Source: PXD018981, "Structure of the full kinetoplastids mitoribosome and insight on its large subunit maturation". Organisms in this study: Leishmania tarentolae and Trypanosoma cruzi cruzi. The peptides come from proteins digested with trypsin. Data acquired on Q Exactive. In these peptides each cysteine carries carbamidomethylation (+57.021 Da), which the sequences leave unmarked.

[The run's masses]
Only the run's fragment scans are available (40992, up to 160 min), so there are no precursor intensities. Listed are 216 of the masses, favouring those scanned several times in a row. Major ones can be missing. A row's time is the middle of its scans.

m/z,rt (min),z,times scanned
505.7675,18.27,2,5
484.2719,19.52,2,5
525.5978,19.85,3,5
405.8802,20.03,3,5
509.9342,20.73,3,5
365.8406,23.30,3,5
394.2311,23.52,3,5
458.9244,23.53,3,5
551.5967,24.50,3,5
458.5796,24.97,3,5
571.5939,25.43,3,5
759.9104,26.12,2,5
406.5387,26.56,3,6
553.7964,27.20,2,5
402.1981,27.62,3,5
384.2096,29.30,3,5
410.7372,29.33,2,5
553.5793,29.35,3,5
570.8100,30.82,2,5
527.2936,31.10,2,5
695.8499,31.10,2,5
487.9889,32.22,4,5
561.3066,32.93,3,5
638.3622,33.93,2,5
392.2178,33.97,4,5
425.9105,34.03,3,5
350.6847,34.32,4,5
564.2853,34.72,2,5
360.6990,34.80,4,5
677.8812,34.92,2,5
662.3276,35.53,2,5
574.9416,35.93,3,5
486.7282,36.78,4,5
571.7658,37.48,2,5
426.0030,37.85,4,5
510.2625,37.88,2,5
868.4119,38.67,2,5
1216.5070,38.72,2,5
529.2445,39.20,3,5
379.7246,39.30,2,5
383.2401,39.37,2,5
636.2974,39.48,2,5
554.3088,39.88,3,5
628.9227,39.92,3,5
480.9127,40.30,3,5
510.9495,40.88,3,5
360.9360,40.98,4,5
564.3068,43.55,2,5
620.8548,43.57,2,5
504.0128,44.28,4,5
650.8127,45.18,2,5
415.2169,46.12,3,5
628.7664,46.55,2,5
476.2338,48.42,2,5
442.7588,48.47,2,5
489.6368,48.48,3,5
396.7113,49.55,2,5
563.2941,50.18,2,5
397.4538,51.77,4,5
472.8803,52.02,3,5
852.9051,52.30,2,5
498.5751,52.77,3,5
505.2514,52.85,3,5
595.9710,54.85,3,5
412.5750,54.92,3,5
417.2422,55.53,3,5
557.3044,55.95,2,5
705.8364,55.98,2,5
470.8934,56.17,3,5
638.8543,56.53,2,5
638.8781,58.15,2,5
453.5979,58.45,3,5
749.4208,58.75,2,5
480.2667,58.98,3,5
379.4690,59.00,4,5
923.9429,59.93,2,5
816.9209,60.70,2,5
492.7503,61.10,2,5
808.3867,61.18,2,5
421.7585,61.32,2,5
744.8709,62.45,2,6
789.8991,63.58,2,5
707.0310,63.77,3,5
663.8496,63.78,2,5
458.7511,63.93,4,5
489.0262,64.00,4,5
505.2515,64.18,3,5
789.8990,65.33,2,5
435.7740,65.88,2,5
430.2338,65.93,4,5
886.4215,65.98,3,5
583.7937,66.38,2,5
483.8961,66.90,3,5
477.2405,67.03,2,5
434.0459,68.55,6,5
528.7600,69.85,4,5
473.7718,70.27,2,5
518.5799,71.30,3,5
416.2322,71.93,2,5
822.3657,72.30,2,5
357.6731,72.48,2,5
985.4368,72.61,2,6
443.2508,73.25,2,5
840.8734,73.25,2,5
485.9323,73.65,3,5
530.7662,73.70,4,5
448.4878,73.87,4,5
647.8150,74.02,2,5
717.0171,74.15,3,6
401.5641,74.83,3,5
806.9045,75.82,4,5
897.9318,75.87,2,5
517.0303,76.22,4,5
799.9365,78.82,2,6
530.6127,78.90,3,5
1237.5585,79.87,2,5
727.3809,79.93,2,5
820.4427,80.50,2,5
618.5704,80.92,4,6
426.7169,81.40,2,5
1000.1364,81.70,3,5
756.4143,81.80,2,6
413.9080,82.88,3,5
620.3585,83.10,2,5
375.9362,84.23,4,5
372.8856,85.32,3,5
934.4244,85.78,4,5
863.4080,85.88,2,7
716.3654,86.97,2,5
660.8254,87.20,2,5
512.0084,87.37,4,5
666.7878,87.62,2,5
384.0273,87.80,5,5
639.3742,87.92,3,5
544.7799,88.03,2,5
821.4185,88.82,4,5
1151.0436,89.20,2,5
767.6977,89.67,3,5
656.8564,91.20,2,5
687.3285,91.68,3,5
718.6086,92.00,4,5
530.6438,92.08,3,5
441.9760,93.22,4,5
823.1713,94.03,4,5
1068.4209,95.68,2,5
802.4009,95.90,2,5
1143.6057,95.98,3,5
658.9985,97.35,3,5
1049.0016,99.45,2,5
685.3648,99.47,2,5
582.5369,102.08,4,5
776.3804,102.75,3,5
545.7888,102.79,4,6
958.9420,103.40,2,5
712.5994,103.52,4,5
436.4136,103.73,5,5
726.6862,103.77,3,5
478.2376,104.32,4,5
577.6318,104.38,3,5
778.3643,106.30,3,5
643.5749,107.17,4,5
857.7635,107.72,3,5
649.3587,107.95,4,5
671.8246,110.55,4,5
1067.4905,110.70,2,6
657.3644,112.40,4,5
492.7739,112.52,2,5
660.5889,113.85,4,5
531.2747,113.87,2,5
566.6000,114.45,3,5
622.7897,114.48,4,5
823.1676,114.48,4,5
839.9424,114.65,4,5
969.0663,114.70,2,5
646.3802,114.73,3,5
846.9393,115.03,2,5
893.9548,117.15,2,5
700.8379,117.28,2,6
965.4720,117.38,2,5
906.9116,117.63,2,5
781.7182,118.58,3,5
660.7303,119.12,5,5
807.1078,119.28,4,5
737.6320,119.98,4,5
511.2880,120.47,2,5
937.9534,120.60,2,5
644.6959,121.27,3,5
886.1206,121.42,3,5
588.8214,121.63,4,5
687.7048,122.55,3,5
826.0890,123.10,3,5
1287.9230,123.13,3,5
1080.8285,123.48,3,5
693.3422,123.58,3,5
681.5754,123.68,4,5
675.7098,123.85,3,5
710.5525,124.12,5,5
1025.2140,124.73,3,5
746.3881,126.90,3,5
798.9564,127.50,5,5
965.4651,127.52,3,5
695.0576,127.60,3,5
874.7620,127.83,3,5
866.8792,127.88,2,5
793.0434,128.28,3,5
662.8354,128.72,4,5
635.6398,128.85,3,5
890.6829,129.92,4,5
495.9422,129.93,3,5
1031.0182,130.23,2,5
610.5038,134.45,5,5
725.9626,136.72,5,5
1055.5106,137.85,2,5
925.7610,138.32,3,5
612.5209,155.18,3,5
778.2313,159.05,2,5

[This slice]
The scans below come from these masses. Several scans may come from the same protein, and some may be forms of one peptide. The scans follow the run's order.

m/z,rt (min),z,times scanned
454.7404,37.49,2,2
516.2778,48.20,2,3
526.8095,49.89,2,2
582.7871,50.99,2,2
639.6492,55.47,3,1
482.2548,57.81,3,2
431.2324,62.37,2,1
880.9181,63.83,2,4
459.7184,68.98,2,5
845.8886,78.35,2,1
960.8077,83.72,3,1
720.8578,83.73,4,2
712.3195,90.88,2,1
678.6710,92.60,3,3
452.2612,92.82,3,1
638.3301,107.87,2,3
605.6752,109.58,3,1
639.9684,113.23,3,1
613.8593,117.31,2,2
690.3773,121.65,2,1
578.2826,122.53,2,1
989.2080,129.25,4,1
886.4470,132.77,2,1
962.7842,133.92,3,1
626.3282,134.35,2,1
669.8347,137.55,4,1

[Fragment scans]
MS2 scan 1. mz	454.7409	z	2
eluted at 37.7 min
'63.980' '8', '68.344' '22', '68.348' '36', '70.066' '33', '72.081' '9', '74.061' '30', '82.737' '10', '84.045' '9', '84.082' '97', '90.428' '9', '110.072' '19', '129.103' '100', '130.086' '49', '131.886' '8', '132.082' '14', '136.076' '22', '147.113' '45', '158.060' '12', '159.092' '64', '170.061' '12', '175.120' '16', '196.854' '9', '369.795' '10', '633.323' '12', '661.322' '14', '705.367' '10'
Interpretation: no confident match

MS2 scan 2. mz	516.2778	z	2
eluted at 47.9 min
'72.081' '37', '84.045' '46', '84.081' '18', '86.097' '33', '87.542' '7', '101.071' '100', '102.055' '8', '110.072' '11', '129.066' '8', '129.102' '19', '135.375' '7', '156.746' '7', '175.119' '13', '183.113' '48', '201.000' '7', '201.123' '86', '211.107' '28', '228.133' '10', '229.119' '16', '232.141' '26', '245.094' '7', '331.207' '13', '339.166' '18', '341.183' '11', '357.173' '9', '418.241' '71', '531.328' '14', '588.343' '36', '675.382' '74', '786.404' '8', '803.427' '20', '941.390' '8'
Interpretation: EVQSGISVGR
Est. probability: 0.99
What each peak is: 175.119 (y1), 232.141 (y2), 331.207 (y3), 418.241 (y4), 531.328 (y5), 588.343 (y6), 675.382 (y7), 803.427 (y8), 229.119 (b2), 357.173 (b3), 786.404 (y8-17), 211.107 (b2-18), 339.166 (b3-18), 102.055 (a1), 201.123 (a2), 228.133 (internal VQ), 72.081 (immonium V), 84.045 (immonium E-18), 86.097 (immonium L/I), 101.071 (immonium Q)

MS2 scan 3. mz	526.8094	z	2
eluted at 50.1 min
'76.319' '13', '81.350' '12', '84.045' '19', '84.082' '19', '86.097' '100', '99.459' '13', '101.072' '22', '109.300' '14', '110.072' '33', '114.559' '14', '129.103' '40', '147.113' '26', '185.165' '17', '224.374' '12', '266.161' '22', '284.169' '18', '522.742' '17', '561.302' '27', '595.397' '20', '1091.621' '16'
Interpretation: not identified

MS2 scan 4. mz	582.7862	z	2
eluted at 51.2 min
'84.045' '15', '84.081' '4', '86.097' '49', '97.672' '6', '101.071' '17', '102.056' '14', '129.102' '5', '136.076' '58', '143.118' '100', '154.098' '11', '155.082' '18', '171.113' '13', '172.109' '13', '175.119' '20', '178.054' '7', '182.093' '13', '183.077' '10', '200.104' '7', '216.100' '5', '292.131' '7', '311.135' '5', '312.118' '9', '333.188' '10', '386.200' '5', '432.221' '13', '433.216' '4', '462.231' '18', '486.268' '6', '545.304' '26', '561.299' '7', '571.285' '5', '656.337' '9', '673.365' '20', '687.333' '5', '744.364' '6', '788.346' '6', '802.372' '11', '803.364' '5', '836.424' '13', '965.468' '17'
Interpretation: QAEYQLQER
Est. probability: 0.99
What each peak is: 175.119 (y1), 432.221 (y3), 545.304 (y4), 673.365 (y5), 836.424 (y6), 965.468 (y7), 200.104 (b2), 656.337 (y5-17), 182.093 (b2-18), 183.077 (b2-17), 311.135 (b3-18), 312.118 (b3-17), 101.071 (a1), 172.109 (a2), 292.131 (internal YQ), 84.045 (immonium E-18), 86.097 (immonium L/I), 102.056 (immonium E), 136.076 (immonium Y)

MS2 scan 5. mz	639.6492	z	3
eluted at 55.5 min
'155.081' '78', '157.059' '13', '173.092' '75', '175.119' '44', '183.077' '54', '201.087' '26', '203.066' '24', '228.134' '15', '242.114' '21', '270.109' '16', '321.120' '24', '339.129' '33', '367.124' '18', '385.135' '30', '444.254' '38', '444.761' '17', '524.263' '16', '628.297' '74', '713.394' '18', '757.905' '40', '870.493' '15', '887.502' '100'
Interpretation: EASDPGSATVDPSTATVRR
Est. probability: 0.60
Next best: another sequence or form, probability 0.40
What each peak is: 175.119 (y1), 887.502 (y8), 444.254 (y8(2+)), 757.905 (y15(2+)), 201.087 (b2), 870.493 (y8-17), 183.077 (b2-18), 270.109 (b3-18), 385.135 (b4-18), 173.092 (a2), 155.081 (internal PG), 203.066 (internal SD), 242.114 (internal PGS)

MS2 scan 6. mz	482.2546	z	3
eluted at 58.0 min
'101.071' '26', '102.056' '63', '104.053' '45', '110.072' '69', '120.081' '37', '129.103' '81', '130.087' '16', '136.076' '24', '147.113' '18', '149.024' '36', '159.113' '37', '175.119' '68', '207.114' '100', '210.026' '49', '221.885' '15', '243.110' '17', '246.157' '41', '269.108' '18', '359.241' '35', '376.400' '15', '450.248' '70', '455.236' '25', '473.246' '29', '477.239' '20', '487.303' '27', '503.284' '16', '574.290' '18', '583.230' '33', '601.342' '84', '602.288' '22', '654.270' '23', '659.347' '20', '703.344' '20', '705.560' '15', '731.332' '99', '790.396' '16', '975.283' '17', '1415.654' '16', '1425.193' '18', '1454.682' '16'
Interpretation: RGATSEEINQLAR
Est. probability: 0.99
What each peak is: 175.119 (y1), 246.157 (y2), 359.241 (y3), 487.303 (y4), 601.342 (y5), 473.246 (b5), 602.288 (b6), 731.332 (b7), 455.236 (b5-18), 101.071 (immonium Q), 102.056 (immonium E)

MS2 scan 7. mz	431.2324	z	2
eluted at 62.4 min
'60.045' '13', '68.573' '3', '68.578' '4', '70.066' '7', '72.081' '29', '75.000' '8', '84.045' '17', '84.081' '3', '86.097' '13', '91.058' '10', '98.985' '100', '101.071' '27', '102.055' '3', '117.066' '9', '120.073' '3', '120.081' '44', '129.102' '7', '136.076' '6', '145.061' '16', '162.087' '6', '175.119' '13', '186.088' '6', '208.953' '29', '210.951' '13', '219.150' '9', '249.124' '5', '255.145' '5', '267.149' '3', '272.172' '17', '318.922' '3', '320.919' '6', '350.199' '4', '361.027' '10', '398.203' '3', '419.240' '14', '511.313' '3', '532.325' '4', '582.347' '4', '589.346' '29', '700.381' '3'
Interpretation: SGQGLFPR
Est. probability: 0.99
What each peak is: 175.119 (y1), 272.172 (y2), 419.240 (y3), 532.325 (y4), 589.346 (y5), 145.061 (b2), 255.145 (y2-17), 700.381 (y6-17), 60.045 (a1), 117.066 (a2), 70.066 (immonium P), 84.045 (immonium Q-17), 86.097 (immonium L/I), 101.071 (immonium Q), 120.081 (immonium F)

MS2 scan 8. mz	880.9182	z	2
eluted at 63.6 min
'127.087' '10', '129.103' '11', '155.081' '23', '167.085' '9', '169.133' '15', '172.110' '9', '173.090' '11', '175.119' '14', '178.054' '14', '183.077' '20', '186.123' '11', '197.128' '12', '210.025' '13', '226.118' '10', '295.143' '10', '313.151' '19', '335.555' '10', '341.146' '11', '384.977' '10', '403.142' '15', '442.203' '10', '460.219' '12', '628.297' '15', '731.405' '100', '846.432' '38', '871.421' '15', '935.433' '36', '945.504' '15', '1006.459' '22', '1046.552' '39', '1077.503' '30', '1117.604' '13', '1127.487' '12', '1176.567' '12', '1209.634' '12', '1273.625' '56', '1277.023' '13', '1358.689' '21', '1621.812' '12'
Interpretation: EASDPGSATVDPSTATVR
Est. probability: 0.90
What each peak is: 175.119 (y1), 731.405 (y7), 846.432 (y8), 945.504 (y9), 1046.552 (y10), 1117.604 (y11), 1358.689 (y14), 403.142 (b4), 1127.487 (b12), 183.077 (b2-18), 173.090 (a2), 127.087 (internal PG-28), 155.081 (internal PG), 313.151 (internal PGSA)
Looks chimeric with: FDGPAPVAAPQNM[Oxidation]NSTK, charge 2, m/z 880.92; its peaks: 935.433 (y8), 1006.459 (y9), 1077.503 (y10), 1176.567 (y11), 1273.625 (y12)

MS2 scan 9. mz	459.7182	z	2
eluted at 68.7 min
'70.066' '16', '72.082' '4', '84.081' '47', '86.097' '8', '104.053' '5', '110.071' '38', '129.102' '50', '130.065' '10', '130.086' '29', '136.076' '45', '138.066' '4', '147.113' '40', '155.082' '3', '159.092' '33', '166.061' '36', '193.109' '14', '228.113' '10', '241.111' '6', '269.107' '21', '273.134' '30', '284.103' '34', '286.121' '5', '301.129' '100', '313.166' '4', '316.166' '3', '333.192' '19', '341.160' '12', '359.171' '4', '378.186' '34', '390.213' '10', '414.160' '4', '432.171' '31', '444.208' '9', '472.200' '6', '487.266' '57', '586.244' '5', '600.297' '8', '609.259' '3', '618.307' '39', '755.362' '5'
Interpretation: no peptide assigned

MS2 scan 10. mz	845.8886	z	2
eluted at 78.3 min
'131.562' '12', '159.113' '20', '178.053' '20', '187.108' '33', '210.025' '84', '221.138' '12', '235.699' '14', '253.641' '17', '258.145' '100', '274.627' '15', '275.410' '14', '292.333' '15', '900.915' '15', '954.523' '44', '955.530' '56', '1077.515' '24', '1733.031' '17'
Interpretation: no reliable match

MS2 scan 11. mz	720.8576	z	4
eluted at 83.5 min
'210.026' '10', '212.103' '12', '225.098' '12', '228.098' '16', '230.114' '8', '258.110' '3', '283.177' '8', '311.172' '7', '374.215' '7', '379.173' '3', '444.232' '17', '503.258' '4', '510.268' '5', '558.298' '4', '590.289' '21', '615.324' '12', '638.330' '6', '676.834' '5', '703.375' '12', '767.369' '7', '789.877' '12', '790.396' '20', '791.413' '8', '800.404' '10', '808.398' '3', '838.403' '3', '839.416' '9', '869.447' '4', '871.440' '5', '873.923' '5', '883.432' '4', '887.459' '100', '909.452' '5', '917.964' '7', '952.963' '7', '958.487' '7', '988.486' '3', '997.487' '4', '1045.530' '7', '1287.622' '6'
Interpretation: HSATLQEATADRAPEVSASAPSLSEAQR
Est. probability: 0.99
What each peak is: 374.215 (y3), 503.258 (y4), 590.289 (y5), 703.375 (y6), 790.396 (y7), 887.459 (y8), 444.232 (y8(2+)), 958.487 (y9), 1045.530 (y10), 800.404 (y16(2+)), 225.098 (b2), 510.268 (b5), 638.330 (b6), 767.369 (b7), 838.403 (b8), 676.834 (b13(2+)), 789.877 (b15(2+)), 839.416 (b16(2+)), 997.487 (b20(2+)), 869.447 (y8-18), 379.173 (b4-18), 873.923 (b17-18(2+)), 909.452 (b18-18(2+)), 952.963 (b19-18(2+)), 988.486 (b20-18(2+)), 258.110 (internal QE)
Looks chimeric with: GATVPLIHSPTMSAGQGGGPATR, charge 3, m/z 721.70; its peaks: 230.114 (b3), 558.298 (y6), 615.324 (y7), 871.440 (y10)

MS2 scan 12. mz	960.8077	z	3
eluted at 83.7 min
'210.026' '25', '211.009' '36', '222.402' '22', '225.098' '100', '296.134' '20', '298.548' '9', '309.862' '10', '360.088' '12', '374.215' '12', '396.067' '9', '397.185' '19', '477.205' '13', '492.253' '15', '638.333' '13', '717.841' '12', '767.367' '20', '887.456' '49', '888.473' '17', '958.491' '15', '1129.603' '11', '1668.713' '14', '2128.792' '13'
The same neutral mass as scan 11, in a different charge state and at about the same time. Shared peaks include that scan's b2, b6, b7, y3, y8 and y9.
Interpretation: HSATLQEATADRAPEVSASAPSLSEAQR
Est. probability: 0.90
What each peak is: 374.215 (y3), 887.456 (y8), 958.491 (y9), 225.098 (b2), 296.134 (b3), 397.185 (b4), 638.333 (b6), 767.367 (b7), 492.253 (b5-18)

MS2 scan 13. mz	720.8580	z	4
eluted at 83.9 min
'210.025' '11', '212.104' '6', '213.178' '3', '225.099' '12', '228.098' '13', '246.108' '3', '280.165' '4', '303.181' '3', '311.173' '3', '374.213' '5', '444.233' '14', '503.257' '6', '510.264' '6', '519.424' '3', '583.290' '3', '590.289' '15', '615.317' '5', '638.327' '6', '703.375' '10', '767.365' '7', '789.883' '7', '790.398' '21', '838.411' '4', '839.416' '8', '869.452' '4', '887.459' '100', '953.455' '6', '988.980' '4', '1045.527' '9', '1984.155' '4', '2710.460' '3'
The same precursor as scan 11 and at about the same time. The peaks in common include scan 11's y3, y4, y5, y6, y7, y8, y8(2+) and y10.
Interpretation: HSATLQEATADRAPEVSASAPSLSEAQR
Est. probability: 0.99
What each peak is: 303.181 (y2), 374.213 (y3), 503.257 (y4), 590.289 (y5), 703.375 (y6), 790.398 (y7), 887.459 (y8), 444.233 (y8(2+)), 1045.527 (y10), 225.099 (b2), 510.264 (b5), 638.327 (b6), 767.365 (b7), 838.411 (b8), 789.883 (b15(2+)), 839.416 (b16(2+)), 869.452 (y8-18), 953.455 (b19-17(2+)), 988.980 (b20-17(2+)), 228.098 (internal SAS-18), 246.108 (internal SAS)

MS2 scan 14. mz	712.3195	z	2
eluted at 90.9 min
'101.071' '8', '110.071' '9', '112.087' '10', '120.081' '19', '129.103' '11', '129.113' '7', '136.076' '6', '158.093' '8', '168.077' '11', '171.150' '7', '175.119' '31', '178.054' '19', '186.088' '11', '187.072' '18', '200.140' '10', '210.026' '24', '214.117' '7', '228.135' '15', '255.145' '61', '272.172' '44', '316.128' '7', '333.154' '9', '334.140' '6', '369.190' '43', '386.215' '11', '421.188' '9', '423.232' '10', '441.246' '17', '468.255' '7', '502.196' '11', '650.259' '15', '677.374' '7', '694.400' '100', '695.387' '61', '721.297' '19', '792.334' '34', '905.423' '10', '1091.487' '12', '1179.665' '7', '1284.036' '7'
Interpretation: QGFGELAAGGDMDR
Est. probability: 0.99
What each peak is: 175.119 (y1), 421.188 (y3), 650.259 (y6), 721.297 (y7), 792.334 (y8), 905.423 (y9), 1091.487 (y11), 186.088 (b2), 333.154 (b3), 168.077 (b2-18), 316.128 (b3-17), 502.196 (b5-17), 101.071 (a1), 158.093 (a2), 334.140 (internal FGE), 112.087 (immonium R-17), 120.081 (immonium F), 129.113 (immonium R)

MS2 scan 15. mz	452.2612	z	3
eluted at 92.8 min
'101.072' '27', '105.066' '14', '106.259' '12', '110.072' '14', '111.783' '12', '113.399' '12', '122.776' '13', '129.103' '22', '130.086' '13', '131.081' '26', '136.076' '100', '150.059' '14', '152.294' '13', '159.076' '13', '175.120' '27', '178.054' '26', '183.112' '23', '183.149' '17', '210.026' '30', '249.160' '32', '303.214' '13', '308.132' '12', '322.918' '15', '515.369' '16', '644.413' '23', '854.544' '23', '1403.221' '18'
Interpretation: NGVLLVPLTESGR
Est. probability: 0.35
Next best: another sequence or form, probability 0.65
What each peak is: 175.120 (y1)

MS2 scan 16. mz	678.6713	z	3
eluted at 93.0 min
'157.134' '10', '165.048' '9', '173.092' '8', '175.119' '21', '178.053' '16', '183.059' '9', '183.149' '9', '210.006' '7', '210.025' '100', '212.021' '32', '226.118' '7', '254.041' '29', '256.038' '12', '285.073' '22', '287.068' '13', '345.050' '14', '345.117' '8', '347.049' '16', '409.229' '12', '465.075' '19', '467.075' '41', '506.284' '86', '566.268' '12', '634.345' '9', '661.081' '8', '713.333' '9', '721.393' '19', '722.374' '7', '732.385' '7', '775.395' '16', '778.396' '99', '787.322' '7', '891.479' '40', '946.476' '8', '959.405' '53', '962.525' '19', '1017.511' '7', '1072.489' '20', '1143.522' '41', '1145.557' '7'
Interpretation: unidentified

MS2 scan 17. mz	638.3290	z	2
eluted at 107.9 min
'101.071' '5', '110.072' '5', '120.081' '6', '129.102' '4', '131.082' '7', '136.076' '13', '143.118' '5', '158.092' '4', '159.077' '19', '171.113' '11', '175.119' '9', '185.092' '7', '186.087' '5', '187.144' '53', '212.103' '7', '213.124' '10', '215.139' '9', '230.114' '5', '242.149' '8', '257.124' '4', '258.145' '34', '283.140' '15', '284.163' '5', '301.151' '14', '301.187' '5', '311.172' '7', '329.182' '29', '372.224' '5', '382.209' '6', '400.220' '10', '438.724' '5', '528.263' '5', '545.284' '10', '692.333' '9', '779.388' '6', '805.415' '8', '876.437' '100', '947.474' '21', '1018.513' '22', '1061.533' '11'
Interpretation: SAVAAPSFPSWR
Est. probability: 0.99
What each peak is: 175.119 (y1), 545.284 (y4), 779.388 (y6), 876.437 (y7), 438.724 (y7(2+)), 947.474 (y8), 1018.513 (y9), 159.077 (b2), 258.145 (b3), 329.182 (b4), 400.220 (b5), 158.092 (y1-17), 311.172 (b4-18), 382.209 (b5-18), 131.082 (a2), 301.187 (a4), 372.224 (a5), 143.118 (internal AV-28), 171.113 (internal AV), 185.092 (internal PS), 242.149 (internal AVA), 120.081 (immonium F)

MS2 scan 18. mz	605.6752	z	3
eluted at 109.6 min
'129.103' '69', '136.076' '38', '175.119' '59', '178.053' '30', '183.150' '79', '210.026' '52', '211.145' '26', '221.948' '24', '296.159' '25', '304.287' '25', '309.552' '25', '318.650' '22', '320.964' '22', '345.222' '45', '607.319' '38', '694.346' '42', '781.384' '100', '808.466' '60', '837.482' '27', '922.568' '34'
Interpretation: LPITRPSGVISSFDAVR
Est. probability: 0.90
What each peak is: 175.119 (y1), 345.222 (y3), 607.319 (y5), 694.346 (y6), 781.384 (y7), 211.145 (b2), 183.150 (a2)

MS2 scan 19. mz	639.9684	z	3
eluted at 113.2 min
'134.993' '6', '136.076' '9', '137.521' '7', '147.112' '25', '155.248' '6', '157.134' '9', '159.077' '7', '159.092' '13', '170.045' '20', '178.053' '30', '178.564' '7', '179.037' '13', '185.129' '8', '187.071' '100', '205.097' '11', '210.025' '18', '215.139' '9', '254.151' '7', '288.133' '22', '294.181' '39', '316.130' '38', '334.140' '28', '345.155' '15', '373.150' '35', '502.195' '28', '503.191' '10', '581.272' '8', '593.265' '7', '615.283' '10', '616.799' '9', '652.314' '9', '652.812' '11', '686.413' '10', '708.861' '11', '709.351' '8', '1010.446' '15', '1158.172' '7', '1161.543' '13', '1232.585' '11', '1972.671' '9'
Interpretation: [Gln->pyro-Glu]-QGFGELAAGGDMDRHVFK
Est. probability: 0.99
What each peak is: 147.112 (y1), 294.181 (y2), 686.413 (y5), 1161.543 (y10), 581.272 (y10(2+)), 1232.585 (y11), 616.799 (y11(2+)), 652.314 (y12(2+)), 708.861 (y13(2+)), 316.130 (b3), 373.150 (b4), 502.195 (b5), 615.283 (b6), 288.133 (a3), 345.155 (a4), 157.134 (internal LA-28), 159.077 (internal GE-28), 185.129 (internal LA), 187.071 (internal GE), 205.097 (internal GF), 334.140 (internal FGE), 652.812 (y12(2+)+i)

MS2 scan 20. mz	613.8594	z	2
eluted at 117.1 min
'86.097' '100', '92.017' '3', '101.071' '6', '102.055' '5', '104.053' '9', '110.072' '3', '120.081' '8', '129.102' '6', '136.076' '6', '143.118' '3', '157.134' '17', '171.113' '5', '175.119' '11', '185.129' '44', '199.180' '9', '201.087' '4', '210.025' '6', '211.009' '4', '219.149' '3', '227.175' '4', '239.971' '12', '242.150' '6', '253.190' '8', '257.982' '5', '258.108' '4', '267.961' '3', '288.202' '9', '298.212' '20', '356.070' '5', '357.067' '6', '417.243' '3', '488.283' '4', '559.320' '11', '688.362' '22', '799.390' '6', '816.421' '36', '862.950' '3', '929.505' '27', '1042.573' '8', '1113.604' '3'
Interpretation: IAILQEAAELR
Est. probability: 0.99
What each peak is: 175.119 (y1), 288.202 (y2), 417.243 (y3), 488.283 (y4), 559.320 (y5), 688.362 (y6), 816.421 (y7), 929.505 (y8), 185.129 (b2), 298.212 (b3), 799.390 (y7-17), 157.134 (a2), 199.180 (internal IL-28), 201.087 (internal EA), 227.175 (internal IL), 242.150 (internal LQ), 258.108 (internal QE), 86.097 (immonium L/I), 101.071 (immonium Q), 102.055 (immonium E)

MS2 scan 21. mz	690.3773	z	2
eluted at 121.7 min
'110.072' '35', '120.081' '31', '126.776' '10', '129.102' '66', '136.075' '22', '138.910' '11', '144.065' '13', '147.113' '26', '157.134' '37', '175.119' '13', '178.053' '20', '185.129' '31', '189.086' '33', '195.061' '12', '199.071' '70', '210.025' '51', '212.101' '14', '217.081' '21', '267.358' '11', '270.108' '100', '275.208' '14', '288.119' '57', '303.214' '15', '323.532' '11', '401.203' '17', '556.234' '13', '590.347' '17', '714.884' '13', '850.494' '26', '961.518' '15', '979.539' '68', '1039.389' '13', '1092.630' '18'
Interpretation: DTAIEFLSDLKK
Est. probability: 0.99
What each peak is: 147.113 (y1), 275.208 (y2), 590.347 (y5), 850.494 (y7), 979.539 (y8), 1092.630 (y9), 217.081 (b2), 288.119 (b3), 401.203 (b4), 129.102 (y1-18), 199.071 (b2-18), 270.108 (b3-18), 189.086 (a2), 157.134 (internal AI-28), 185.129 (internal AI), 120.081 (immonium F)

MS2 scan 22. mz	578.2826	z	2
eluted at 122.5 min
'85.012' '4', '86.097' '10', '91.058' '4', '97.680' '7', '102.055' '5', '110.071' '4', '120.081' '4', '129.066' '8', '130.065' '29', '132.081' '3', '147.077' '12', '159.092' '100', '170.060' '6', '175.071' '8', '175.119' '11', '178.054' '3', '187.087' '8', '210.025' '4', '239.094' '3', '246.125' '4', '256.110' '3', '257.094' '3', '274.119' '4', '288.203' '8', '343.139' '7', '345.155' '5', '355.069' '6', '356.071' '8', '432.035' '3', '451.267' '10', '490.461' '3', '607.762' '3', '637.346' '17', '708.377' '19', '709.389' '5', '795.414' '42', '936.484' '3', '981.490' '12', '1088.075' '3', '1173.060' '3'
Interpretation: SSWSAWYLR
Est. probability: 0.99
What each peak is: 175.119 (y1), 288.203 (y2), 451.267 (y3), 637.346 (y4), 708.377 (y5), 795.414 (y6), 981.490 (y7), 175.071 (b2), 343.139 (b3-18), 147.077 (a2), 246.125 (internal SW-28), 256.110 (internal SW-18), 274.119 (internal SW), 345.155 (internal WSA), 86.097 (immonium L/I), 159.092 (immonium W)

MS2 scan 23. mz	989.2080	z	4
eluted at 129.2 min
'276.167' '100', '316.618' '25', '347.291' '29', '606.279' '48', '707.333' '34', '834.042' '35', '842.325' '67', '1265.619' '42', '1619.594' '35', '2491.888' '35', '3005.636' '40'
Interpretation: HSDAESSGAPKQNAFGFMDADRLDDLAASQLTASGDTR isolated at M+1
Est. probability: 0.60
Next best: another sequence or form, probability 0.40
What each peak is: 276.167 (y2), 606.279 (y6), 707.333 (y7), 842.325 (b9)

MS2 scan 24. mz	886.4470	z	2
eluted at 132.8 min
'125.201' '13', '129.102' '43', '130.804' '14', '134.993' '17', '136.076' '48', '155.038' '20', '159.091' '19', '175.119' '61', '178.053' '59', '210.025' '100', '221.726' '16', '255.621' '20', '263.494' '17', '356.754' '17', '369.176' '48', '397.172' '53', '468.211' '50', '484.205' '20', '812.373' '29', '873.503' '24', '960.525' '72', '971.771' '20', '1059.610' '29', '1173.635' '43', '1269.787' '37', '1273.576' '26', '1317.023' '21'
Interpretation: [Gln->pyro-Glu]-QEGVAMNVSHFTSILR
Est. probability: 0.90
What each peak is: 175.119 (y1), 873.503 (y7), 960.525 (y8), 1059.610 (y9), 1173.635 (y10), 397.172 (b4), 468.211 (b5), 812.373 (b8), 369.176 (a4)

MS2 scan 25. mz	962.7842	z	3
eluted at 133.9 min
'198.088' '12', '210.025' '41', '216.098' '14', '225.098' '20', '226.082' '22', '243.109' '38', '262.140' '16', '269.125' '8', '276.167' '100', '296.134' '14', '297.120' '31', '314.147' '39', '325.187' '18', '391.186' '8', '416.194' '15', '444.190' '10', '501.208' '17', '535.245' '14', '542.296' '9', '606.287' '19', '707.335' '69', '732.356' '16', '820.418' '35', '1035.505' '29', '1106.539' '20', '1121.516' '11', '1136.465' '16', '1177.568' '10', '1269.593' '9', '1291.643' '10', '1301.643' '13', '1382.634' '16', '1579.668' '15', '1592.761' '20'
Interpretation: QNAFGFMDADRLDDLAASQLTASGDTR
Est. probability: 0.90
What each peak is: 276.167 (y2), 391.186 (y3), 535.245 (y5), 606.287 (y6), 707.335 (y7), 820.418 (y8), 1035.505 (y10), 1106.539 (y11), 1177.568 (y12), 243.109 (b2), 314.147 (b3), 216.098 (y4-17(2+)), 225.098 (b2-18), 226.082 (b2-17), 296.134 (b3-18), 297.120 (b3-17), 444.190 (b4-17), 501.208 (b5-17), 1579.668 (b14-17)

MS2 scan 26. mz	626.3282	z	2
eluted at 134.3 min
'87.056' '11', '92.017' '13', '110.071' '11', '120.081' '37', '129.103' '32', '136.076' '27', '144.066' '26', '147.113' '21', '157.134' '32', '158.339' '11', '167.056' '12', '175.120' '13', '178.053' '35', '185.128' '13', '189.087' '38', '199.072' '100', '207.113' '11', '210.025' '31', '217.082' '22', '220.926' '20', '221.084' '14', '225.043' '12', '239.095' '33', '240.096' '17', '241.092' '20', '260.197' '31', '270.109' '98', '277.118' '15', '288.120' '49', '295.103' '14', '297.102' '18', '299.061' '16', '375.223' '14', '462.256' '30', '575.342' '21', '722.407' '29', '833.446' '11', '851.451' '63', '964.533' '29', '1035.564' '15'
Relative to scan 21, the neutral mass is about 128.10 Da lighter. The peaks in common include scan 21's b2, b3 and y1. Shifted by that mass: scan 21's y5 to 462.256 (y4 here), y7 to 722.407 (y6 here), y8 to 851.451 (y7 here), y9 to 964.533 (y8 here).
Interpretation: DTAIEFLSDLK
Est. probability: 0.99
What each peak is: 147.113 (y1), 260.197 (y2), 375.223 (y3), 462.256 (y4), 575.342 (y5), 722.407 (y6), 851.451 (y7), 964.533 (y8), 1035.564 (y9), 217.082 (b2), 288.120 (b3), 129.103 (y1-18), 833.446 (y7-18), 199.072 (b2-18), 270.109 (b3-18), 189.087 (a2), 157.134 (internal AI-28), 185.128 (internal AI), 277.118 (internal EF), 120.081 (immonium F)

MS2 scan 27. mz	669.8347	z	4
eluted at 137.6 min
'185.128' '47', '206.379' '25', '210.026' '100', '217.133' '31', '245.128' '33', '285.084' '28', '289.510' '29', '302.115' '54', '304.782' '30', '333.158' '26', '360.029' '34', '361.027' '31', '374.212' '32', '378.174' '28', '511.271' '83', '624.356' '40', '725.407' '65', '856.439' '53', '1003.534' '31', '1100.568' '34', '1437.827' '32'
Interpretation: ALWDVIDKDLYEDPFMTIHQAR
Est. probability: 0.90
What each peak is: 374.212 (y3), 511.271 (y4), 624.356 (y5), 725.407 (y6), 856.439 (y7), 1100.568 (y9), 185.128 (b2), 217.133 (internal PF-28), 245.128 (internal PF), 302.115 (internal WD)

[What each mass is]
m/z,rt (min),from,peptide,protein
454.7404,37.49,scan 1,not assigned,-
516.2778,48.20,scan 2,EVQSGISVGR,Trichohyalin (A0A640KG94)
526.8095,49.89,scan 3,not assigned,-
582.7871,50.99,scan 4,QAEYQLQER,Trichohyalin (A0A640KG94)
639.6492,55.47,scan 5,EASDPGSATVDPSTATVRR (uncertain),"Trichohyalin (A0A640KG94), if the peptide is right"
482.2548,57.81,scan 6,RGATSEEINQLAR,Trichohyalin (A0A640KG94)
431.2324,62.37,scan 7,SGQGLFPR,Pentacotripeptide-repeat region of PRORP domain-containing protein (A0A640KJ81)
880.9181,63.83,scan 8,EASDPGSATVDPSTATVR,Trichohyalin (A0A640KG94)
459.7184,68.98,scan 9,not assigned,-
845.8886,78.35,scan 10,not assigned,-
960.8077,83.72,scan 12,HSATLQEATADRAPEVSASAPSLSEAQR,Trichohyalin (A0A640KG94)
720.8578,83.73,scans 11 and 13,HSATLQEATADRAPEVSASAPSLSEAQR,Trichohyalin (A0A640KG94)
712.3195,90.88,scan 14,QGFGELAAGGDMDR,Trichohyalin (A0A640KG94)
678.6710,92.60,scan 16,not assigned,-
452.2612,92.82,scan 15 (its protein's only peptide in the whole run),NGVLLVPLTESGR (only a guess),"Guanine nucleotide-binding protein subunit beta-like protein (A0A640KX84), if the peptide is right (rests on one peptide)"
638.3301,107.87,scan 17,SAVAAPSFPSWR,Trichohyalin (A0A640KG94)
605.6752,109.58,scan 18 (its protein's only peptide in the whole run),LPITRPSGVISSFDAVR,Uncharacterized protein (A0A640KHN8) (rests on one peptide)
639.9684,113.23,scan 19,[Gln->pyro-Glu]-QGFGELAAGGDMDRHVFK,Trichohyalin (A0A640KG94)
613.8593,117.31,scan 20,IAILQEAAELR,Trichohyalin (A0A640KG94)
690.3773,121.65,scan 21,DTAIEFLSDLKK,Uncharacterized protein (A0A640L1S8)
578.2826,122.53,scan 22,SSWSAWYLR,Uncharacterized protein (A0A640L1S8)
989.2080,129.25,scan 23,HSDAESSGAPKQNAFGFMDADRLDDLAASQLTASGDTR isolated at M+1 (uncertain),"Trichohyalin (A0A640KG94), if the peptide is right"
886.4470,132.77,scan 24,[Gln->pyro-Glu]-QEGVAMNVSHFTSILR,Pentacotripeptide-repeat region of PRORP domain-containing protein (A0A640KJ81)
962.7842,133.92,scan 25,QNAFGFMDADRLDDLAASQLTASGDTR,Trichohyalin (A0A640KG94)
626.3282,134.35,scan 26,DTAIEFLSDLK,Uncharacterized protein (A0A640L1S8)
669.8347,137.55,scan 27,ALWDVIDKDLYEDPFMTIHQAR,Trichohyalin (A0A640KG94)

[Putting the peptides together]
- Scans 2, 4, 6, 8, 11, 12, 13, 14, 17, 19, 20, 25 and 27: 11 peptides of Trichohyalin (LtaPh_2210000, A0A640KG94). These scans cover residues 10-19, 303-313, 315-327, 338-346, 400-454, 459-480, 508-525, 596-613 and 665-676 of its 678 residues. Scans 5 and 23 may belong here too.
- Scans 7 and 24: 2 peptides of Pentacotripeptide-repeat region of PRORP domain-containing protein (LtaPh_2423600, A0A640KJ81). These scans cover residues 182-189 and 228-243 of its 422 residues.
- Scans 21, 22 and 26: 3 peptides of Uncharacterized protein (LtaPh_3665300, A0A640L1S8). These scans cover residues 47-58 and 174-182 of its 190 residues.